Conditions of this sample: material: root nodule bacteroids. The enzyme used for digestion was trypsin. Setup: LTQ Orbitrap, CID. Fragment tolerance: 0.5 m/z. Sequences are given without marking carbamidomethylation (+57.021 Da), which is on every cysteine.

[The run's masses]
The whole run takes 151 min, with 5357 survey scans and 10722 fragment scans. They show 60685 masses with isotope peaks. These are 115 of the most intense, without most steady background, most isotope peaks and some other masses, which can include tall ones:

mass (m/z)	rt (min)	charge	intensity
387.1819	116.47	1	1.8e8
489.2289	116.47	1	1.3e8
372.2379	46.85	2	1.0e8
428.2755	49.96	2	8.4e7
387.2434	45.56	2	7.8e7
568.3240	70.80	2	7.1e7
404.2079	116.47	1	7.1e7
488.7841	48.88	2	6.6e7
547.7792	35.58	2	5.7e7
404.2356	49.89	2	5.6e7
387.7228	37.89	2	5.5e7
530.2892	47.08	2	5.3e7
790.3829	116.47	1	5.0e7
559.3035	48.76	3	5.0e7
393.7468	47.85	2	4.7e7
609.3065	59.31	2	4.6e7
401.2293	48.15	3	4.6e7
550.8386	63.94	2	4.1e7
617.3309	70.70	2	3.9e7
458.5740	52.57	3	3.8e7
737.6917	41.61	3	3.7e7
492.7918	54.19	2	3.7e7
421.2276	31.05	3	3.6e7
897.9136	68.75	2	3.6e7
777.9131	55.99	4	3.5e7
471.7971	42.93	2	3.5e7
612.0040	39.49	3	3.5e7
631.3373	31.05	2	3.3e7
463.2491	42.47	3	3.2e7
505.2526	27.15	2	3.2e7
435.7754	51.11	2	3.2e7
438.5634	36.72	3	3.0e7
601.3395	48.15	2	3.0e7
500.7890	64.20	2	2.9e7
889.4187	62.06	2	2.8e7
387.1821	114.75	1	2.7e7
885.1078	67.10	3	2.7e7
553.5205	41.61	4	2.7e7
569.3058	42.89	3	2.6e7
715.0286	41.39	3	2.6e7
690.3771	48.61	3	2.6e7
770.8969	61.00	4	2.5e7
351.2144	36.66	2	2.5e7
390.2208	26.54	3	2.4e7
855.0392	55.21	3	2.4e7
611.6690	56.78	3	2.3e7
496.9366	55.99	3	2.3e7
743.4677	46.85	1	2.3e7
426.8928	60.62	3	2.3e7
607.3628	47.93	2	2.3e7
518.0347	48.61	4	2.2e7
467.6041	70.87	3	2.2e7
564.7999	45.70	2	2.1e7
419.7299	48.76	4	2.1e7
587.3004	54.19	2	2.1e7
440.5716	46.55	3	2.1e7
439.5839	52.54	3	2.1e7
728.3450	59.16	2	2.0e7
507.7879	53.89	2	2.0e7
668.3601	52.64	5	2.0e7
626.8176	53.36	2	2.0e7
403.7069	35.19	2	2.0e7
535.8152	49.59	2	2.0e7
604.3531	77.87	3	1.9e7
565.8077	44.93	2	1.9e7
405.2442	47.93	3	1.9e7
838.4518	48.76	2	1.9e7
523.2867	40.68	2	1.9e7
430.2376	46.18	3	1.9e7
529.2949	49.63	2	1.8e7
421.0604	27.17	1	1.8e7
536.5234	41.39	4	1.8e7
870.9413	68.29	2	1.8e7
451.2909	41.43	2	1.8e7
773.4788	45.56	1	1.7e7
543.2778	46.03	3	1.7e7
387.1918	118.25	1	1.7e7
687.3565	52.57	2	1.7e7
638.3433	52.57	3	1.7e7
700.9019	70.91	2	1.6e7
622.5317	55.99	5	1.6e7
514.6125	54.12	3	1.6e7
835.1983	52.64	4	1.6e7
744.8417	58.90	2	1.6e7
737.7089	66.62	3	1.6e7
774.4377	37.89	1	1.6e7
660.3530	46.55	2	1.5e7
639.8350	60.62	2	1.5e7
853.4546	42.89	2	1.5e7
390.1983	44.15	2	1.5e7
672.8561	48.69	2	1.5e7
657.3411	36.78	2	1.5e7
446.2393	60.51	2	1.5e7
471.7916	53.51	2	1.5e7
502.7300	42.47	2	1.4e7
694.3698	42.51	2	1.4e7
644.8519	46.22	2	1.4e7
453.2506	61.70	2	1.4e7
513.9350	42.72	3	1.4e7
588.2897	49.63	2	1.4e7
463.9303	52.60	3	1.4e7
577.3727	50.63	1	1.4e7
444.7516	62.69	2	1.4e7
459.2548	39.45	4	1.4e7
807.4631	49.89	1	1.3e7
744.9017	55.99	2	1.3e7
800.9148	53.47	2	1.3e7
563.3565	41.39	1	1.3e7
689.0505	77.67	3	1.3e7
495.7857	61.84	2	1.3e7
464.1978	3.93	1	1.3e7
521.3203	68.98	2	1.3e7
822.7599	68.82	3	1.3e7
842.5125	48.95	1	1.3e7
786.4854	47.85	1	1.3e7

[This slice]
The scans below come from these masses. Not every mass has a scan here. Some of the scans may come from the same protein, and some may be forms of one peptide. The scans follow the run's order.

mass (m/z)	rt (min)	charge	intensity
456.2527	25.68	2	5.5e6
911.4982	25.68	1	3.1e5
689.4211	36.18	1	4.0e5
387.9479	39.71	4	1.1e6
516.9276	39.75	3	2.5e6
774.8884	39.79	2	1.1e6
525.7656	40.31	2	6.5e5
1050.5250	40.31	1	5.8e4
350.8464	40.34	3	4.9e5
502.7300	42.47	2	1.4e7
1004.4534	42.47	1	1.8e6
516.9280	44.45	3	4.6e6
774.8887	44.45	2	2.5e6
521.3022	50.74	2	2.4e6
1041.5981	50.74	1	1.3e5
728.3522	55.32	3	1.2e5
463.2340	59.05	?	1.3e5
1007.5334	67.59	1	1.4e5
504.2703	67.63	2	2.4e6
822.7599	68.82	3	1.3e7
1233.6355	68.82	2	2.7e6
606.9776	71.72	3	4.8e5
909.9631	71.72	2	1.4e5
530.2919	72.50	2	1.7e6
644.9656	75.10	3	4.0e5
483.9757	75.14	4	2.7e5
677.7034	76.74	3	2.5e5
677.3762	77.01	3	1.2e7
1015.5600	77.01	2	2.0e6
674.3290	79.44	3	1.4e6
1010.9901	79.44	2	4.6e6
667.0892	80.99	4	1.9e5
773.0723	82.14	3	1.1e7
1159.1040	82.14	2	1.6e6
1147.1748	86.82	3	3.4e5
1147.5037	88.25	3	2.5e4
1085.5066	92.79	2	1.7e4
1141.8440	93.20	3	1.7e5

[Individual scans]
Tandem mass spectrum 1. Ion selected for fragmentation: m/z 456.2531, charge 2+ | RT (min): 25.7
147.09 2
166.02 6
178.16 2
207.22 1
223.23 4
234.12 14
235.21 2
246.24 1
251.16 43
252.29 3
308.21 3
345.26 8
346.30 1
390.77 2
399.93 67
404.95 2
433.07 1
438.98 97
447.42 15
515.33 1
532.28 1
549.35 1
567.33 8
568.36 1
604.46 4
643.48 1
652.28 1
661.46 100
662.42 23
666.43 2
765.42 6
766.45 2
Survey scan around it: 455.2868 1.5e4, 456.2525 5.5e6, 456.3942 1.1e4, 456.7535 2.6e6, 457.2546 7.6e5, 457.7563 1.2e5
Interpreted peaks:
mz,ion
246.24,y2
345.26,y3
604.46,y6
661.46,y7
399.93,y8 2+
251.16,b2
308.21,b3
567.33,b6
666.43,b7
765.42,b8
390.77,y8-H2O 2+
234.12,b2-NH3
223.23,a2
447.42,p-H2O 2+
568.36,b6 M+1
662.42,y7 M+1
766.45,b8 M+1
Rank 1: IHGSGDVVK
Reliability: 99%

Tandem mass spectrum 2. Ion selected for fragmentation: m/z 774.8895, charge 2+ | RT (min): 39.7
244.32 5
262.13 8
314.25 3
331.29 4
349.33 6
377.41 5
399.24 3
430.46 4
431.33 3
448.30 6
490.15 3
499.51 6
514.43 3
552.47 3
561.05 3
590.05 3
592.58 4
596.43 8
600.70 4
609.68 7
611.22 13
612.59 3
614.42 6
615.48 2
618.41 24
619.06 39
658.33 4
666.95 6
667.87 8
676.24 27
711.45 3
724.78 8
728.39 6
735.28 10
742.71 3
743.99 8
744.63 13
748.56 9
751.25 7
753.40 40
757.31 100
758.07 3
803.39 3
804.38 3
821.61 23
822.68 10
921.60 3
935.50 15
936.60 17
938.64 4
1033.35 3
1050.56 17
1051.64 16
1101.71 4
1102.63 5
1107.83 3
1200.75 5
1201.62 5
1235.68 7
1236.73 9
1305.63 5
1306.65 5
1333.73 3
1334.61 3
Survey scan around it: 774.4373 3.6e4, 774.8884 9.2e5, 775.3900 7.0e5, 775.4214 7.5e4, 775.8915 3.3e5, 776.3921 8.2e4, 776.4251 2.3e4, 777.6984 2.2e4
Interpreted peaks:
mz,ion
262.13,y2
349.33,y3
448.30,y4
611.22,y5
821.61,y7
935.50,y8
1050.56,y9
1235.68,y11
618.41,y11 2+
676.24,y12 2+
724.78,y13 2+
314.25,b3
614.42,b6
728.39,b7
938.64,b9
1101.71,b10
1200.75,b11
331.29,y3-H2O
803.39,y7-H2O
1333.73,y12-NH3
596.43,b6-H2O
615.48,b6 M+1
822.68,y7 M+1
1201.62,b11 M+1
Rank 1: TPDGKDNPLYVSSR
Reliability: 99%

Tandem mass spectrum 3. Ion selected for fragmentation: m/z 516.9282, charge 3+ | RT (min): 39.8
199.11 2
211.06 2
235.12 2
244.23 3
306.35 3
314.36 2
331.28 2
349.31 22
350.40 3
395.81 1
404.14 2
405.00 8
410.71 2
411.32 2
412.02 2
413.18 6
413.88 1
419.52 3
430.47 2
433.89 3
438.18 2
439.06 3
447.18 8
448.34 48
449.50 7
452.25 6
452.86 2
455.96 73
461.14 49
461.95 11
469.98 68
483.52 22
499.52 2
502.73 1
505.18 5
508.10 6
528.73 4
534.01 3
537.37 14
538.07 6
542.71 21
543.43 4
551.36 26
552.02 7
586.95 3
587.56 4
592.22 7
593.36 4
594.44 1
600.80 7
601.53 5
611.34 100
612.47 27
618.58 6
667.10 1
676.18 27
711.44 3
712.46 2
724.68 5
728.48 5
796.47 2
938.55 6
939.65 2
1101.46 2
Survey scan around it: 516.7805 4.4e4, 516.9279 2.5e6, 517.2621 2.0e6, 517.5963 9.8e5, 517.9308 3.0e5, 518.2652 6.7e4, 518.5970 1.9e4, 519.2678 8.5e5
Same neutral mass as scan 2, in a different charge state and at about the same time. The peaks in common include scan 2's b7, b9, y3, y4, y5, y11 2+ and y12 2+.
Interpreted peaks:
mz,ion
349.31,y3
448.34,y4
611.34,y5
306.35,y5 2+
411.32,y7 2+
618.58,y11 2+
676.18,y12 2+
483.52,y13 3+
499.52,b5
728.48,b7
938.55,b9
469.98,b9 2+
551.36,b10 2+
600.80,b11 2+
244.23,y2-H2O
461.14,b9-H2O 2+
542.71,b10-H2O 2+ or b10-NH3 2+
350.40,y3 M+1
449.50,y4 M+1
612.47,y5 M+1
939.65,b9 M+1
Rank 1: TPDGKDNPLYVSSR
Reliability: 99%

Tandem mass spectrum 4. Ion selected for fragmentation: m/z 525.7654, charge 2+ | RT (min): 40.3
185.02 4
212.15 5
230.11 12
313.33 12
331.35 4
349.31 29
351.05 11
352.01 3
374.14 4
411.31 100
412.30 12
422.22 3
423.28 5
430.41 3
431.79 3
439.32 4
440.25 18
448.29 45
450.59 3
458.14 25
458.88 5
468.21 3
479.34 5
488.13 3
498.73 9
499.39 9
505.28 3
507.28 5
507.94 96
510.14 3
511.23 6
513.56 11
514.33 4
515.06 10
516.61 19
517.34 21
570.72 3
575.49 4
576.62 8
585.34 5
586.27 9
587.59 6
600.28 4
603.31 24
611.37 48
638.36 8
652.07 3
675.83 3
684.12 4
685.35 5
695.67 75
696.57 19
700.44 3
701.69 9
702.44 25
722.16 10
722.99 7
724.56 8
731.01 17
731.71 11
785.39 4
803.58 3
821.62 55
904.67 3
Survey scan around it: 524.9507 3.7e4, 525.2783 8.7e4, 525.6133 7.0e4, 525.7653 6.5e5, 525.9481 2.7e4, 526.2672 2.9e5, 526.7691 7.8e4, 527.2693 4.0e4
Compared with scan 3, this peptide measures about 498.25 Da lighter. Shared peaks include scan 3's y3, y4, y5 and y7 2+. Moved by the same mass: that scan's b7 to 230.11 (b2 here), b9 to 440.25 (b4 here).
Interpreted peaks:
mz,ion
349.31,y3
448.29,y4
611.37,y5
724.56,y6
821.62,y7
411.31,y7 2+
230.11,b2
440.25,b4
603.31,b5
702.44,b6
803.58,y7-H2O
212.15,b2-H2O
422.22,b4-H2O
423.28,b4-NH3
585.34,b5-H2O
586.27,b5-NH3
685.35,b6-NH3
516.61,p-H2O 2+
Rank 1: DNPLYVSSR
Reliability: 99%

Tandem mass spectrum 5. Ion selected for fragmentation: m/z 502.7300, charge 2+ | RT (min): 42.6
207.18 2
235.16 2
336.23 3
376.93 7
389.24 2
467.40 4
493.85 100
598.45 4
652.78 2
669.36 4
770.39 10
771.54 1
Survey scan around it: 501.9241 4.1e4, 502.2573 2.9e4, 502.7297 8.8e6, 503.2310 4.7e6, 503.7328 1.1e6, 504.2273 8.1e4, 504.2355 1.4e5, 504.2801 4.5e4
Interpreted peaks:
mz,ion
598.45,y4
669.36,y5
770.39,y6
235.16,b2
336.23,b3
376.93,y6-H2O 2+
389.24,b4-H2O
207.18,a2
493.85,p-H2O 2+
771.54,y6 M+1
Rank 1: AYTAMYER
Reliability: 99%

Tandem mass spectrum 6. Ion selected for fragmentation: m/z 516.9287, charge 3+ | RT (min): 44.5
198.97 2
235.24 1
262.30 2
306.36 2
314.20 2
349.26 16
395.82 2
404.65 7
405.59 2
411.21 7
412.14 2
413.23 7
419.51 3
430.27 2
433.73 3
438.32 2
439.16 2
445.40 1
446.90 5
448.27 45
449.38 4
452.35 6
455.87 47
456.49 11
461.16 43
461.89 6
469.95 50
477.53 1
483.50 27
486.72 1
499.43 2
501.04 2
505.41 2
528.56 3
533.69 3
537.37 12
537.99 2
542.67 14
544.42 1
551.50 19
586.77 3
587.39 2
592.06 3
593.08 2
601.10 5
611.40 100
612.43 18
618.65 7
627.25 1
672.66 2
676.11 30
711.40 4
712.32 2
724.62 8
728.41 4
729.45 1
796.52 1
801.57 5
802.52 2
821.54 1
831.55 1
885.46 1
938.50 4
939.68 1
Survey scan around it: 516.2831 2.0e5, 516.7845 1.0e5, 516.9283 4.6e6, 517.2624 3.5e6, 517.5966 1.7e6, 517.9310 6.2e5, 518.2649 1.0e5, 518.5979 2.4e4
Same neutral mass as scan 2, at another charge, but 5 min later. Shared peaks include scan 2's b7, b9, y3, y4, y5, y11 2+ and y12 2+.
Interpreted peaks:
mz,ion
349.26,y3
448.27,y4
611.40,y5
306.36,y5 2+
411.21,y7 2+
618.65,y11 2+
676.11,y12 2+
483.50,y13 3+
728.41,b7
413.23,b8 2+
938.50,b9
469.95,b9 2+
551.50,b10 2+
601.10,b11 2+
711.40,b7-NH3
461.16,b9-H2O 2+ or b9-NH3 2+
542.67,b10-H2O 2+ or b10-NH3 2+
724.62,y13 2+ or y6
449.38,y4 M+1
612.43,y5 M+1
712.32,b7-NH3 M+1
729.45,b7 M+1
939.68,b9 M+1
Rank 1: TPDGKDNPLYVSSR
Reliability: 99%

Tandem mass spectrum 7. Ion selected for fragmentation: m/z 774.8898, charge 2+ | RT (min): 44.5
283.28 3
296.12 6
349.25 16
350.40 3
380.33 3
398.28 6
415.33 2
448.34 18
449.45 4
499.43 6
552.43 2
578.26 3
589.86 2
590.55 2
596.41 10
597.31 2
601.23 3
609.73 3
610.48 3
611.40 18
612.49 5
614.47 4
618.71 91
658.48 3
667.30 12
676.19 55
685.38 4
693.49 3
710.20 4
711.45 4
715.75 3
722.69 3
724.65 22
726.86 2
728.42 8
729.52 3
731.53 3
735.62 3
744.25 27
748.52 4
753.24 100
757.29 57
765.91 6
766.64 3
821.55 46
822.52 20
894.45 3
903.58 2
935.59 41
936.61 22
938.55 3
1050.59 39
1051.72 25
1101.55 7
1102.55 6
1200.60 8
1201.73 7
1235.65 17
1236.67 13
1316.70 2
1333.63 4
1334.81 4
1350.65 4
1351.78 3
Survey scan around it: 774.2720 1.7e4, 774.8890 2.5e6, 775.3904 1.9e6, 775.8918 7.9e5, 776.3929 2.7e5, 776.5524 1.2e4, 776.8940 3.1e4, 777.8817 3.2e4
The same precursor as scan 2, but 5 min later. Shared peaks include scan 2's y4, y5, y7, y8, y9, y11, y11 2+ and y12 2+.
Interpreted peaks:
mz,ion
349.25,y3
448.34,y4
611.40,y5
821.55,y7
935.59,y8
1050.59,y9
589.86,y10 2+
1235.65,y11
618.71,y11 2+
1350.65,y12
676.19,y12 2+
499.43,b5
614.47,b6
728.42,b7
938.55,b9
1101.55,b10
1200.60,b11
1333.63,y12-NH3
296.12,b3-H2O
596.41,b6-H2O
711.45,b7-NH3
724.65,y13 2+ or y6
765.91,p-H2O 2+
350.40,y3 M+1
449.45,y4 M+1
612.49,y5 M+1
729.52,b7 M+1
822.52,y7 M+1
936.61,y8 M+1
1051.72,y9 M+1
1102.55,b10 M+1
1201.73,b11 M+1
1236.67,y11 M+1
1334.81,y12-NH3 M+1
1351.78,y12 M+1
Rank 1: TPDGKDNPLYVSSR
Reliability: 99%

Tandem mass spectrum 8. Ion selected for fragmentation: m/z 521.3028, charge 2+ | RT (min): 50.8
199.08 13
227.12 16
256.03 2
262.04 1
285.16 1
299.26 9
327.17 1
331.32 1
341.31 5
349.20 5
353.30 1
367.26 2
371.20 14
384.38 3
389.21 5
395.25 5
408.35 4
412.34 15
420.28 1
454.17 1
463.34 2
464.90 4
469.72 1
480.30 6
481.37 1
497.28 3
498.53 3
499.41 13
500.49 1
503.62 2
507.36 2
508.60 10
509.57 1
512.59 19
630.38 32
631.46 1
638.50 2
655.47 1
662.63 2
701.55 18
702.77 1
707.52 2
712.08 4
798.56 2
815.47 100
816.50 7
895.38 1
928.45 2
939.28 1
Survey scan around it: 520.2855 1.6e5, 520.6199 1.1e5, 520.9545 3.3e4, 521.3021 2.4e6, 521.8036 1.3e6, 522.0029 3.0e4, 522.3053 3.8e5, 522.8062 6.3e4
Interpreted peaks:
mz,ion
349.20,y3
420.28,y4
630.38,y6
701.55,y7
815.47,y8
408.35,y8 2+
464.90,y9 2+
227.12,b2
341.31,b3
412.34,b4
798.56,y8-NH3
395.25,b4-NH3
199.08,a2
384.38,a4
497.28,a5
512.59,p-H2O 2+
631.46,y6 M+1
816.50,y8 M+1
Rank 1: LLNALPASDK
Reliability: 99%

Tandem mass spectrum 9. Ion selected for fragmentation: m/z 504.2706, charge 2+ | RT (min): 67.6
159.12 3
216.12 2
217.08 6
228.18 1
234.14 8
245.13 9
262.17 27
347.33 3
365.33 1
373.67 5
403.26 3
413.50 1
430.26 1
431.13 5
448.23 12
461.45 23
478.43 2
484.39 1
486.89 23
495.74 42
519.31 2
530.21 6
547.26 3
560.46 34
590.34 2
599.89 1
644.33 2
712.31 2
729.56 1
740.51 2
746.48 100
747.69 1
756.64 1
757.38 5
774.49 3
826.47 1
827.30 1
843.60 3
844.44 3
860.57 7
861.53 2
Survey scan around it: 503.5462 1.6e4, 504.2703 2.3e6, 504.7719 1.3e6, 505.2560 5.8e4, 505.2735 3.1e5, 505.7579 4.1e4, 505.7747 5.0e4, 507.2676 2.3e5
Interpreted peaks:
mz,ion
347.33,y3
461.45,y4
560.46,y5
746.48,y6
860.57,y7
262.17,b2
448.23,b3
547.26,b4
774.49,b6
861.53,b7
245.13,b2-NH3
757.38,b6-NH3
844.44,b7-NH3
234.14,y2 or a2
495.74,p-H2O 2+
159.12,immonium W
Rank 1: FNWVNLSK
Reliability: 99%

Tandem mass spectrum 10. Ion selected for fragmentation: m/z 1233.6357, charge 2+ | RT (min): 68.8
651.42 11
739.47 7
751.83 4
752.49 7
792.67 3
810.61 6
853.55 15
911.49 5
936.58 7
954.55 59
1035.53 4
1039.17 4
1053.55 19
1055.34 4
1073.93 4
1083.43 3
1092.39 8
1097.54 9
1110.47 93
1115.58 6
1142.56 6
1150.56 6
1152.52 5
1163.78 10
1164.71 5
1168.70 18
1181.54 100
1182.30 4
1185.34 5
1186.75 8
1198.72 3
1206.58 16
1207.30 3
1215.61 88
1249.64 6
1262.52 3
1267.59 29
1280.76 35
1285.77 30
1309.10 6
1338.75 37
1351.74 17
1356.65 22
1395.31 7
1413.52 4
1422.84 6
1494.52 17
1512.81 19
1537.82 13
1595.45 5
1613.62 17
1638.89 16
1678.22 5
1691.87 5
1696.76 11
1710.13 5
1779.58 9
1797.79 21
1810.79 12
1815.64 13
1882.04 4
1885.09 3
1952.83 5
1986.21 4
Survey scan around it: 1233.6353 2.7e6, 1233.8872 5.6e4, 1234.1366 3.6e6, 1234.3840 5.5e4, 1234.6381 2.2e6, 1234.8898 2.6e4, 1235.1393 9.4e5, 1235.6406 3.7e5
Interpreted peaks:
mz,ion
651.42,y6
752.49,y7
853.55,y8
954.55,y9
1053.55,y10
1110.47,y11
1181.54,y12
1280.76,y13
1351.74,y14
1422.84,y15
1537.82,y16
1638.89,y17
1810.79,y19
1882.04,y20
1952.83,y21
1115.58,b12
1186.75,b13
1285.77,b14
1356.65,b15
1512.81,b17
936.58,y9-H2O
1035.53,y10-H2O
1691.87,y18-H2O
739.47,b8-H2O
810.61,b9-H2O
911.49,b10-H2O
1097.54,b12-H2O
1168.70,b13-H2O
1267.59,b14-H2O
1338.75,b15-H2O
1885.09,b21-H2O
1986.21,b22-H2O
Rank 1: LTSVIAATATDAAVAGVTTTSTDNSK
Reliability: 99%

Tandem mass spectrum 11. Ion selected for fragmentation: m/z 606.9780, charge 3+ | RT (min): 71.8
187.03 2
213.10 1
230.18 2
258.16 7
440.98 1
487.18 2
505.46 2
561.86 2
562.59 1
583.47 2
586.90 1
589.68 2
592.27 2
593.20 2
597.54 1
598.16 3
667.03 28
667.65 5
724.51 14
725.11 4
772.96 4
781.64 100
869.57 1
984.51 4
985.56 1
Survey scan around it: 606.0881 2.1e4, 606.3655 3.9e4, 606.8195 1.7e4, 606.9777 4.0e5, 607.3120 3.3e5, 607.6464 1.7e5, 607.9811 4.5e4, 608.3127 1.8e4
Interpreted peaks:
mz,ion
667.03,y11 2+
724.51,y12 2+
781.64,y13 2+
583.47,y14 3+
258.16,b2
598.16,y5-H2O
230.18,a2
Rank 1: AWNDPIIETYRDAVR
Reliability: 99%

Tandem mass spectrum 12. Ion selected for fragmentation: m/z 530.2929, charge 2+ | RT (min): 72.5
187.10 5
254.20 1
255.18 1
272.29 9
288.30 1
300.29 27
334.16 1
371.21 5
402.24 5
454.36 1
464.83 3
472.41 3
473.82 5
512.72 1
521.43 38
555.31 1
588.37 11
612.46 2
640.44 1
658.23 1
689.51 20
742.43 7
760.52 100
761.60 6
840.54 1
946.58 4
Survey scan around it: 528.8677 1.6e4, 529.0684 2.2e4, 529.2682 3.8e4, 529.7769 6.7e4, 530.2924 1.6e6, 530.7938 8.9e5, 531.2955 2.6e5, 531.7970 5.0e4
Interpreted peaks:
mz,ion
288.30,y2
402.24,y3
588.37,y4
689.51,y5
760.52,y6
946.58,y7
473.82,y7 2+
300.29,b2
371.21,b3
472.41,b4
742.43,y6-H2O
464.83,y7-H2O 2+
454.36,b4-H2O
640.44,b5-H2O
272.29,a2
521.43,p-H2O 2+
761.60,y6 M+1
Rank 1: IWATWNLR
Reliability: 99%

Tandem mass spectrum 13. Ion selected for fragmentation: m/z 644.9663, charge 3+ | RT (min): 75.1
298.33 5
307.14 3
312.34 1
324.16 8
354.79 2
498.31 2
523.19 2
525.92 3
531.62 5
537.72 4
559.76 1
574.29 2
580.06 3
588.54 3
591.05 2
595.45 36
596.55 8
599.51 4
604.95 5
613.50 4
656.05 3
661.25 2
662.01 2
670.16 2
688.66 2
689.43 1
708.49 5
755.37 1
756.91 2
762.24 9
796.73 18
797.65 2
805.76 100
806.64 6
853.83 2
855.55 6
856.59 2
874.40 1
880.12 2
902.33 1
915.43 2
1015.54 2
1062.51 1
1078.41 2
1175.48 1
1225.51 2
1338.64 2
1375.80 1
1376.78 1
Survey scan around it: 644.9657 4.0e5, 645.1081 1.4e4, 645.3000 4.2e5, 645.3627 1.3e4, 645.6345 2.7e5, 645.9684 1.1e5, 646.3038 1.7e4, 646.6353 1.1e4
Interpreted peaks:
mz,ion
498.31,y3
595.45,y4
298.33,y4 2+
708.49,y5
354.79,y5 2+
855.55,y6
1375.80,y10
688.66,y10 2+
805.76,y12 2+
324.16,b2
915.43,b7
1225.51,b9
613.50,b9 2+
1338.64,b10
670.16,b10 2+
880.12,b13 2+
796.73,y12-H2O 2+ or y12-NH3 2+
596.55,y4 M+1
856.59,y6 M+1
1376.78,y10 M+1
Rank 1: YCPHGNWYFLPWHR
Reliability: 99%

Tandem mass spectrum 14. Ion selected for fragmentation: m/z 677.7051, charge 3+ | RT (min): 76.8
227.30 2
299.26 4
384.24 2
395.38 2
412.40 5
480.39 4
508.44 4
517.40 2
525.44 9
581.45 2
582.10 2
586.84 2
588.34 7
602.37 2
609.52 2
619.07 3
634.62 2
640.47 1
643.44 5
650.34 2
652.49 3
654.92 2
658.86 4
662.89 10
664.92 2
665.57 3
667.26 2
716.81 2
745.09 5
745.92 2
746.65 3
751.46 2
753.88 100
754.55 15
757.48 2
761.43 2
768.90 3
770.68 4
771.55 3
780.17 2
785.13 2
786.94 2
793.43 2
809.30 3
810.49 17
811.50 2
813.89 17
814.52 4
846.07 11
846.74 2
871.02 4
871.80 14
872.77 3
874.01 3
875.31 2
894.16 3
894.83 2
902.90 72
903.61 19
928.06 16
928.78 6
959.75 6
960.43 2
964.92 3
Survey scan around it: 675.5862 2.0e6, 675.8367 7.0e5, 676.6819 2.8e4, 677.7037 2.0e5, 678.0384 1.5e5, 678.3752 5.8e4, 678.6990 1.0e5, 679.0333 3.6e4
Compared with scan 8, the neutral mass is about 989.50 Da heavier. Recurring here: that scan's b4. Moved by the same mass, divided by the ion's charge: that scan's y8 2+ to 902.90 (y16 2+ here), y9 2+ to 959.75 (y17 2+ here).
Interpreted peaks:
mz,ion
753.88,y13 2+
810.49,y14 2+
846.07,y15 2+
902.90,y16 2+
959.75,y17 2+
412.40,b4
525.44,b5
643.44,b12 2+
Rank 1: LLNALPASDKFN(deam)WVNLSK
Reliability: 75%
Lower-ranked matches: LLNALPASDKFNWVN(deam)LSK (confidence 10%); another sequence or form (confidence 15%)
The fragments leave the site open.

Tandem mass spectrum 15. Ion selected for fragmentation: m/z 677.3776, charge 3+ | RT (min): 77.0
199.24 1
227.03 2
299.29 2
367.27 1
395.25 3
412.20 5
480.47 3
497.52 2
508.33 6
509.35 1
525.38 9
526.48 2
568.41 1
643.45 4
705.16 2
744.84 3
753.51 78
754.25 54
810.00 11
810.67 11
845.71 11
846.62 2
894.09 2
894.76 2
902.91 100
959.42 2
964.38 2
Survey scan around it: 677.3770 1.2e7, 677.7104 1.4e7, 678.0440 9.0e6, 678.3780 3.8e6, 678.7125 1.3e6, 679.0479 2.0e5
Compared with scan 8, the neutral mass is about 988.52 Da heavier. Shared peaks include that scan's b2 and b4. Shifted by that mass, divided by the ion's charge: that scan's y8 2+ to 902.91 (y16 2+ here), y9 2+ to 959.42 (y17 2+ here).
Interpreted peaks:
mz,ion
753.51,y13 2+
810.00,y14 2+
845.71,y15 2+
902.91,y16 2+
959.42,y17 2+
227.03,b2
412.20,b4
525.38,b5
395.25,b4-NH3
508.33,b5-NH3
509.35,b5-NH3 M+1
526.48,b5 M+1
Rank 1: LLNALPASDKFNWVNLSK
Reliability: 90%

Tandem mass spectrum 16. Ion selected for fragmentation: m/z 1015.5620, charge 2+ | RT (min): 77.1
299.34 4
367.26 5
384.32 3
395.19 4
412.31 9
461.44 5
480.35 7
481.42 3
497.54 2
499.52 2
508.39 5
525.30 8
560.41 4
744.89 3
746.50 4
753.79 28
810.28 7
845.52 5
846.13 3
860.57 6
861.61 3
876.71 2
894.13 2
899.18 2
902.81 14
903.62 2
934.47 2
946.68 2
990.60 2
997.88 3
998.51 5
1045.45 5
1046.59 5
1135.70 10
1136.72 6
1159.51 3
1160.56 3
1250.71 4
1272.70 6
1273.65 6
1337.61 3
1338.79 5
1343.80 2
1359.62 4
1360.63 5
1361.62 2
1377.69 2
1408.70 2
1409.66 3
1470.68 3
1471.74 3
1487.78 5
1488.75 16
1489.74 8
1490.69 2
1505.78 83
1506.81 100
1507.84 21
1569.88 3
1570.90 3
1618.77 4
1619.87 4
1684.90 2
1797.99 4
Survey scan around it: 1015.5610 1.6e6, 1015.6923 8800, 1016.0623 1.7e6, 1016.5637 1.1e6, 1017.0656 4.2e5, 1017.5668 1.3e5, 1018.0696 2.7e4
Same neutral mass as scan 15, in a different charge state and at about the same time. Recurring here: scan 15's b4, b5, y13 2+, y14 2+, y15 2+ and y16 2+.
Interpreted peaks:
mz,ion
461.44,y4
560.41,y5
746.50,y6
860.57,y7
1135.70,y9
1250.71,y10
1337.61,y11
1408.70,y12
1505.78,y13
753.79,y13 2+
1618.77,y14
810.28,y14 2+
845.52,y15 2+
902.81,y16 2+
412.31,b4
525.30,b5
1470.68,b13
1569.88,b14
990.60,y8-NH3
1487.78,y13-H2O
1488.75,y13-NH3
395.19,b4-NH3
508.39,b5-NH3
384.32,a4
497.54,a5
861.61,y7 M+1
1136.72,y9 M+1
1471.74,b13 M+1
1489.74,y13-NH3 M+1
1570.90,b14 M+1
1619.87,y14 M+1
Rank 1: LLNALPASDKFNWVNLSK
Reliability: 99%

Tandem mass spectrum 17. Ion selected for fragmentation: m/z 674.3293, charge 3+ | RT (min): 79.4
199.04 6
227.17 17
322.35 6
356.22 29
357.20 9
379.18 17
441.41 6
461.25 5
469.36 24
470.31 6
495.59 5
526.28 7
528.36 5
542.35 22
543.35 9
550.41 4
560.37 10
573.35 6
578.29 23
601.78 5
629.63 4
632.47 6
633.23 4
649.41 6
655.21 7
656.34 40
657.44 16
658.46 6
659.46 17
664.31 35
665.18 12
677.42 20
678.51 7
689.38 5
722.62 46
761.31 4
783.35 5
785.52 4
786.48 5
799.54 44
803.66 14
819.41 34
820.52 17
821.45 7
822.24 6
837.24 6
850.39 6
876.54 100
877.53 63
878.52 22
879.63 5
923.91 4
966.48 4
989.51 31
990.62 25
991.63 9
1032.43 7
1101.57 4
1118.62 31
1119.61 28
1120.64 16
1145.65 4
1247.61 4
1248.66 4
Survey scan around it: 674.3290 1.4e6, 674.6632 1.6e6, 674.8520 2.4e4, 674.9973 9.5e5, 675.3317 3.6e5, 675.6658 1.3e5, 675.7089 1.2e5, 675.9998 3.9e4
Interpreted peaks:
mz,ion
322.35,y2
379.18,y3
542.35,y4
656.34,y5
819.41,y6
876.54,y7
989.51,y8
1118.62,y9
1247.61,y10
722.62,y12 2+
803.66,y13 2+
578.29,b5
677.42,b6
1032.43,b9
1145.65,b10
573.35,b10 2+
601.78,b11 2+
850.39,b15 2+
923.91,b16 2+
1101.57,y9-NH3
659.46,b6-H2O
649.41,a6
543.35,y4 M+1
657.44,y5 M+1
678.51,b6 M+1
820.52,y6 M+1
877.53,y7 M+1
1119.61,y9 M+1
1248.66,y10 M+1
Rank 1: VSDLYVPEELGYNYGFR
Reliability: 99%

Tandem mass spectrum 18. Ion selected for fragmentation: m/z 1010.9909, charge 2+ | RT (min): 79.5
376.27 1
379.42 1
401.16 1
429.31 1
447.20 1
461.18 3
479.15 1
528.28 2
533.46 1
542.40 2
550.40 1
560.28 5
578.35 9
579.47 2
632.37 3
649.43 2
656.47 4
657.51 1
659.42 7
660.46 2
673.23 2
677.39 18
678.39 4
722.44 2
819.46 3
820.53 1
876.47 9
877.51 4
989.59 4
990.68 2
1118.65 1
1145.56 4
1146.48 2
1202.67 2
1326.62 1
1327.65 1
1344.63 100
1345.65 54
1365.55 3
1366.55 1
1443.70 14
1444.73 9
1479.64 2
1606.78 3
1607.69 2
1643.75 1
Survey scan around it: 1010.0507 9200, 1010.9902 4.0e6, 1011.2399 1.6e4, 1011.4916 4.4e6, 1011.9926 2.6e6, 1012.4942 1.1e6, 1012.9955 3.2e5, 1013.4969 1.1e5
The same neutral mass as scan 17, in a different charge state and at about the same time. Recurring here: scan 17's b5, b6, b10, y4, y5, y6, y7 and y8.
Interpreted peaks:
mz,ion
542.40,y4
656.47,y5
819.46,y6
876.47,y7
989.59,y8
1344.63,y11
1443.70,y12
1606.78,y13
578.35,b5
677.39,b6
1145.56,b10
1202.67,b11
560.28,b5-H2O
659.42,b6-H2O
649.43,a6
579.47,b5 M+1
657.51,y5 M+1
660.46,b6-H2O M+1
678.39,b6 M+1
820.53,y6 M+1
877.51,y7 M+1
990.68,y8 M+1
1146.48,b10 M+1
1345.65,y11 M+1
1444.73,y12 M+1
1607.69,y13 M+1
Rank 1: VSDLYVPEELGYNYGFR
Reliability: 99%

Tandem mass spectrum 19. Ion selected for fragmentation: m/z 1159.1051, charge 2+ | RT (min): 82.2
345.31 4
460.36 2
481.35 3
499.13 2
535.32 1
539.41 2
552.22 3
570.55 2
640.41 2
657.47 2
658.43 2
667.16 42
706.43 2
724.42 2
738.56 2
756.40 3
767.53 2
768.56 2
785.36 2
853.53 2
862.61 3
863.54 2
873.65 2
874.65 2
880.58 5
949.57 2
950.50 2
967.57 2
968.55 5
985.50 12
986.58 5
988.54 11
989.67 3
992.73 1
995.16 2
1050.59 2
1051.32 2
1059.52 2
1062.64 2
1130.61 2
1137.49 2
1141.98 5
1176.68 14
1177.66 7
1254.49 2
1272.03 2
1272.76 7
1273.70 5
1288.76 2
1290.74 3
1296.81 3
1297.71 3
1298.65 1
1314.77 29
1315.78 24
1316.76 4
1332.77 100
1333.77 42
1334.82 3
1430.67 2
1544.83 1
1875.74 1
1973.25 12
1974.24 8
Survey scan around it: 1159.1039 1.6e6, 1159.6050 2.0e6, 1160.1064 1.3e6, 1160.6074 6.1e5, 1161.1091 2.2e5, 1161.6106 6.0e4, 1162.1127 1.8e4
Relative to scan 11, this peptide measures about 498.28 Da heavier. The peaks in common include that scan's y11 2+ and y12 2+. Shifted by that mass: scan 11's b2 to 756.40 (b7 here).
Interpreted peaks:
mz,ion
345.31,y3
460.36,y4
880.58,y7
1332.77,y11
667.16,y11 2+
724.42,y12 2+
874.65,y14 2+
756.40,b7
985.50,b9
1973.25,b17
862.61,y7-H2O
1314.77,y11-H2O
481.35,b5-H2O
738.56,b7-H2O
967.57,b9-H2O
968.55,b9-NH3
1290.74,b12-H2O
986.58,b9 M+1
1333.77,y11 M+1
1974.24,b17 M+1
Rank 1: SLQGLAWNDPIIETYRDAVR
Reliability: 99%

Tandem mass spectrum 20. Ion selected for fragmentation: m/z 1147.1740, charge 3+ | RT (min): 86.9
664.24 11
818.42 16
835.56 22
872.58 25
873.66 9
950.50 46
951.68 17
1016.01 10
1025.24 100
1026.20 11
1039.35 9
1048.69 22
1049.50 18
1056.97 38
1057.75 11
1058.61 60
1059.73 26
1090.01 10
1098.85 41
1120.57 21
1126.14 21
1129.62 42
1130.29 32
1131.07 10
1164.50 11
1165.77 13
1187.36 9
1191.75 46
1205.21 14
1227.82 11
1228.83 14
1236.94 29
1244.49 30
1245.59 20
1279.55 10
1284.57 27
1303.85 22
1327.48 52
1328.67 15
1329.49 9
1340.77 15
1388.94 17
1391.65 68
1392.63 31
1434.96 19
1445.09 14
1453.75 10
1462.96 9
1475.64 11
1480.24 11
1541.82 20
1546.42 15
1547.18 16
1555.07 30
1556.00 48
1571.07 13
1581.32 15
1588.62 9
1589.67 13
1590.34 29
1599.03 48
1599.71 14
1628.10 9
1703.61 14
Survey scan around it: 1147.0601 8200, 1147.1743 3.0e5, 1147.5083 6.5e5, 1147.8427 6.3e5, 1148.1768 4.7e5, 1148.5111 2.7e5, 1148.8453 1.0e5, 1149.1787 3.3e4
Interpreted peaks:
mz,ion
835.56,y7
950.50,y8
1164.50,y10
1327.48,y11
1588.62,y13
1703.61,y14
1025.24,y17 2+
1098.85,y18 2+
1191.75,y20 2+
1284.57,y21 2+
1571.07,y26 2+
1628.10,y27 2+
872.58,b8
1058.61,b9
1129.62,b10
1244.49,b11
1391.65,b12
1056.97,b18 2+
1388.94,b24 2+
1599.03,b27 2+
1546.42,b26-H2O 2+
664.24,y5 or y11 2+
818.42,b14 2+ or y7-NH3
873.66,b8 M+1
951.68,y8 M+1
1059.73,b9 M+1
1328.67,y11 M+1
1392.63,b12 M+1
Rank 1: NANSTDRLWADM(ox)PFTDNFYDVDGNFWSPK
Reliability: 99%

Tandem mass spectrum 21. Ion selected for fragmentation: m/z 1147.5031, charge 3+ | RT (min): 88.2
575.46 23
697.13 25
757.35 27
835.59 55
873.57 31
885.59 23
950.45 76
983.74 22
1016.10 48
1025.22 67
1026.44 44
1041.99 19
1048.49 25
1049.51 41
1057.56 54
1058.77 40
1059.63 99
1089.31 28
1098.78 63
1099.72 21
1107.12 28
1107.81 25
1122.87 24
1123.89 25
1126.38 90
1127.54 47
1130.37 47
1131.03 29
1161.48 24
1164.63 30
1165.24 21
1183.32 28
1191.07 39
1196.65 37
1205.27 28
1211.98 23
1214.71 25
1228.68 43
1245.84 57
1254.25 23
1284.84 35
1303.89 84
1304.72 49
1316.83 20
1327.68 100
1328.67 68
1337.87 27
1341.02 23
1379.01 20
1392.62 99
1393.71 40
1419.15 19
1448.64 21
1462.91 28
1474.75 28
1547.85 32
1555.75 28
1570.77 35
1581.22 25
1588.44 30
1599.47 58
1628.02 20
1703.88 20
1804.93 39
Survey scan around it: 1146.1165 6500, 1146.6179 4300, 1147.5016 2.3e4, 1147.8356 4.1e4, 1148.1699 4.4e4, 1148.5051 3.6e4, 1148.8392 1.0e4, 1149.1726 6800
Against scan 20, this peptide measures about 0.99 Da heavier. Shared peaks include that scan's y8, y10, y11, y14, y17 2+, y18 2+, y21 2+ and y26 2+.
Interpreted peaks:
mz,ion
835.59,y7
950.45,y8
1049.51,y9
1164.63,y10
1327.68,y11
1474.75,y12
1703.88,y14
1804.93,y15
1025.22,y17 2+
1098.78,y18 2+
1284.84,y21 2+
1341.02,y22 2+
1419.15,y23 2+
1570.77,y26 2+
873.57,b8
1059.63,b9
1392.62,b12
697.13,b12 2+
1057.56,b18 2+
1196.65,b20 2+
1303.89,b22 2+
1462.91,b25 2+
1555.75,b26 2+
1599.47,b27 2+
1048.49,b18-H2O 2+
1245.84,b11 or b21 2+
1328.67,y11 M+1
1393.71,b12 M+1
Rank 1: NAN(deam)STDRLWADM(ox)PFTDNFYDVDGNFWSPK
Reliability: 80%
Lower-ranked matches: N(deam)ANSTDRLWADM(ox)PFTDNFYDVDGNFWSPK (confidence 15%)
The fragments leave the site open.

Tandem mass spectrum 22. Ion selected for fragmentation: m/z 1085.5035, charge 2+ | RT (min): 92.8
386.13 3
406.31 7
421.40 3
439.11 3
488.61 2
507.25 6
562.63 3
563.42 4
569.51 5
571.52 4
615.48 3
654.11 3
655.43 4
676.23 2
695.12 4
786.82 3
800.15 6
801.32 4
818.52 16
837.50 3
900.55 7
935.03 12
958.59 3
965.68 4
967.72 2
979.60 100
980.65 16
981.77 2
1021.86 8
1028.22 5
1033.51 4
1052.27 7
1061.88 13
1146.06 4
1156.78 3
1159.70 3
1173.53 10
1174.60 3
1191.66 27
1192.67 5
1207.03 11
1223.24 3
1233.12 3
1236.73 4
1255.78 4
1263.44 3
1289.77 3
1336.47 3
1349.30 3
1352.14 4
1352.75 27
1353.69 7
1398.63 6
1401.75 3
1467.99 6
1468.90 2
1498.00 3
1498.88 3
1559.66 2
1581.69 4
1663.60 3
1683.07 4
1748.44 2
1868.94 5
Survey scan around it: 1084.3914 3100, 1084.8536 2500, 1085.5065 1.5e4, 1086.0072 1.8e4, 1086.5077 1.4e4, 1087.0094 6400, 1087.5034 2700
Interpreted peaks:
mz,ion
406.31,y3
507.25,y4
979.60,y8
1255.78,y10
1352.75,y11
1683.07,y14
1868.94,y15
935.03,y15 2+
818.52,b6
1191.66,b9
1173.53,b9-H2O
676.23,a5
980.65,y8 M+1
1192.67,b9 M+1
1353.69,y11 M+1
Rank 1: WDWTDNPYLPEVFTMQK
Reliability: 98%

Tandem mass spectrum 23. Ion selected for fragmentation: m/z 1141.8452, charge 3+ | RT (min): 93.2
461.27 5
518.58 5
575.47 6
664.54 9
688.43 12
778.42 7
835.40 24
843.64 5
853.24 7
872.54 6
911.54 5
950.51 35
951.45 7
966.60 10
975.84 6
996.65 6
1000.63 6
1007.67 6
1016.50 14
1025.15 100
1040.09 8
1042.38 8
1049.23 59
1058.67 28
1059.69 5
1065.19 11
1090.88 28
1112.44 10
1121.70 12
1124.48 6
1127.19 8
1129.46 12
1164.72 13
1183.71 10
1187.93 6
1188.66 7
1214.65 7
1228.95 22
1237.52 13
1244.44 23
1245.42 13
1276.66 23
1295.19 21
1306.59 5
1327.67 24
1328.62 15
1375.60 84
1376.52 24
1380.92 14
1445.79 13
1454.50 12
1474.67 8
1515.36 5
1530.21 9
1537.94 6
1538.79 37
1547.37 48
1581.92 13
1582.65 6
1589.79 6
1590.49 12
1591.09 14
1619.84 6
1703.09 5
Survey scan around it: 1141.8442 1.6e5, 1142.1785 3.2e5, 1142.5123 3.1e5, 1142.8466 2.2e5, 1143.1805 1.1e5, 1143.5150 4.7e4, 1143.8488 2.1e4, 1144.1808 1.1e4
Against scan 20, this peptide measures about 15.99 Da lighter. The peaks in common include that scan's b9, b10, b11, y7, y8, y10, y11 and y17 2+. Moved by the same mass, divided by the ion's charge: that scan's b12 to 1375.60, b18 2+ to 1049.23, b24 2+ to 1380.92, b27 2+ to 1591.09, y18 2+ to 1090.88.
Interpreted peaks:
mz,ion
778.42,y6
835.40,y7
950.51,y8
1164.72,y10
1327.67,y11
1474.67,y12
1025.15,y17 2+
1090.88,y18 2+
1183.71,y20 2+
1276.66,y21 2+
1042.38,y26 3+
872.54,b8
1058.67,b9
1129.46,b10
1244.44,b11
1375.60,b12
688.43,b12 2+
1049.23,b18 2+
1187.93,b20 2+
1237.52,b21 2+
1295.19,b22 2+
1380.92,b24 2+
1454.50,b25 2+
1547.37,b26 2+
1591.09,b27 2+
1112.44,b10-NH3
966.60,b17-H2O 2+
1040.09,b18-H2O 2+
1121.70,b19-H2O 2+
1581.92,b27-H2O 2+
664.54,y5 or y11 2+
1228.95,b21-H2O 2+ or b21-NH3 2+
951.45,y8 M+1
1059.69,b9 M+1
1245.42,b11 M+1
1328.62,y11 M+1
1376.52,b12 M+1
Rank 1: NANSTDRLWADMPFTDNFYDVDGNFWSPK
Reliability: 99%

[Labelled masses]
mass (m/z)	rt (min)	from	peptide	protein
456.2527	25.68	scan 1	IHGSGDVVK	Tyrosinase (A0A7W7E3W6)
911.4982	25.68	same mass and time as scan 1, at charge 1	IHGSGDVVK	Tyrosinase (A0A7W7E3W6)
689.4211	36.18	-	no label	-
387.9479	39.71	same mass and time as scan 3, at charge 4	TPDGKDNPLYVSSR	Tyrosinase (A0A7W7E3W6)
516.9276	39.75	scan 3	TPDGKDNPLYVSSR	Tyrosinase (A0A7W7E3W6)
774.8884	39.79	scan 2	TPDGKDNPLYVSSR	Tyrosinase (A0A7W7E3W6)
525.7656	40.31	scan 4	DNPLYVSSR	Tyrosinase (A0A7W7E3W6)
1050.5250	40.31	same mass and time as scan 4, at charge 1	DNPLYVSSR	Tyrosinase (A0A7W7E3W6)
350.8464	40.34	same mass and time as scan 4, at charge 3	DNPLYVSSR	Tyrosinase (A0A7W7E3W6)
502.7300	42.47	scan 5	AYTAMYER	Tyrosinase (A0A7W7E3W6)
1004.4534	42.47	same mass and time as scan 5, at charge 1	AYTAMYER	Tyrosinase (A0A7W7E3W6)
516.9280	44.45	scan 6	TPDGKDNPLYVSSR	Tyrosinase (A0A7W7E3W6)
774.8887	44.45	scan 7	TPDGKDNPLYVSSR	Tyrosinase (A0A7W7E3W6)
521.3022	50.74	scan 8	LLNALPASDK	Tyrosinase (A0A7W7E3W6)
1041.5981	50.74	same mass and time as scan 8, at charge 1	LLNALPASDK	Tyrosinase (A0A7W7E3W6)
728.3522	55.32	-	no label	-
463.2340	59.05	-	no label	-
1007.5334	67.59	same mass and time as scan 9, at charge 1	FNWVNLSK	Tyrosinase (A0A7W7E3W6)
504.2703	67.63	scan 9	FNWVNLSK	Tyrosinase (A0A7W7E3W6)
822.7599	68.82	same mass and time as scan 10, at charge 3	LTSVIAATATDAAVAGVTTTSTDNSK	Tyrosinase (A0A7W7E3W6)
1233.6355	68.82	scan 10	LTSVIAATATDAAVAGVTTTSTDNSK	Tyrosinase (A0A7W7E3W6)
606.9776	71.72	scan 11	AWNDPIIETYRDAVR	Tyrosinase (A0A7W7E3W6)
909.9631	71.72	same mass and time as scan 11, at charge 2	AWNDPIIETYRDAVR	Tyrosinase (A0A7W7E3W6)
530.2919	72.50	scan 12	IWATWNLR	Tyrosinase (A0A7W7E3W6)
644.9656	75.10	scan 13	YCPHGNWYFLPWHR	Tyrosinase (A0A7W7E3W6)
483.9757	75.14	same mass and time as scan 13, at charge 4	YCPHGNWYFLPWHR	Tyrosinase (A0A7W7E3W6)
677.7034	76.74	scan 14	LLNALPASDKFN(deam)WVNLSK (uncertain)	Tyrosinase (A0A7W7E3W6), if the peptide is right
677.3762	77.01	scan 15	LLNALPASDKFNWVNLSK	Tyrosinase (A0A7W7E3W6)
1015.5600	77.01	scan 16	LLNALPASDKFNWVNLSK	Tyrosinase (A0A7W7E3W6)
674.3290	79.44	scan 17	VSDLYVPEELGYNYGFR	Tyrosinase (A0A7W7E3W6)
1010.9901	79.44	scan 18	VSDLYVPEELGYNYGFR	Tyrosinase (A0A7W7E3W6)
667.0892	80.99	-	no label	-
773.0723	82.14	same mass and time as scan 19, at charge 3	SLQGLAWNDPIIETYRDAVR	Tyrosinase (A0A7W7E3W6)
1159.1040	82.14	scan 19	SLQGLAWNDPIIETYRDAVR	Tyrosinase (A0A7W7E3W6)
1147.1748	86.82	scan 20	NANSTDRLWADM(ox)PFTDNFYDVDGNFWSPK	Tyrosinase (A0A7W7E3W6)
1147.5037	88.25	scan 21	NAN(deam)STDRLWADM(ox)PFTDNFYDVDGNFWSPK (site uncertain)	Tyrosinase (A0A7W7E3W6)
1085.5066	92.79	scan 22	WDWTDNPYLPEVFTMQK	Tyrosinase (A0A7W7E3W6)
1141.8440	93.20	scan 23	NANSTDRLWADMPFTDNFYDVDGNFWSPK	Tyrosinase (A0A7W7E3W6)

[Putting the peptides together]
- Scans 1, 2, 3, 4, 5, 6, 7, 8, 9, 10, 11, 12, 13, 15, 16, 17, 18, 19, 20, 21, 22 and 23: 15 peptides of Tyrosinase (GGE66_006743, A0A7W7E3W6). These scans cover residues 41-109, 125-155, 248-301 and 320-345 of its 503 residues. Scan 14 may belong here too.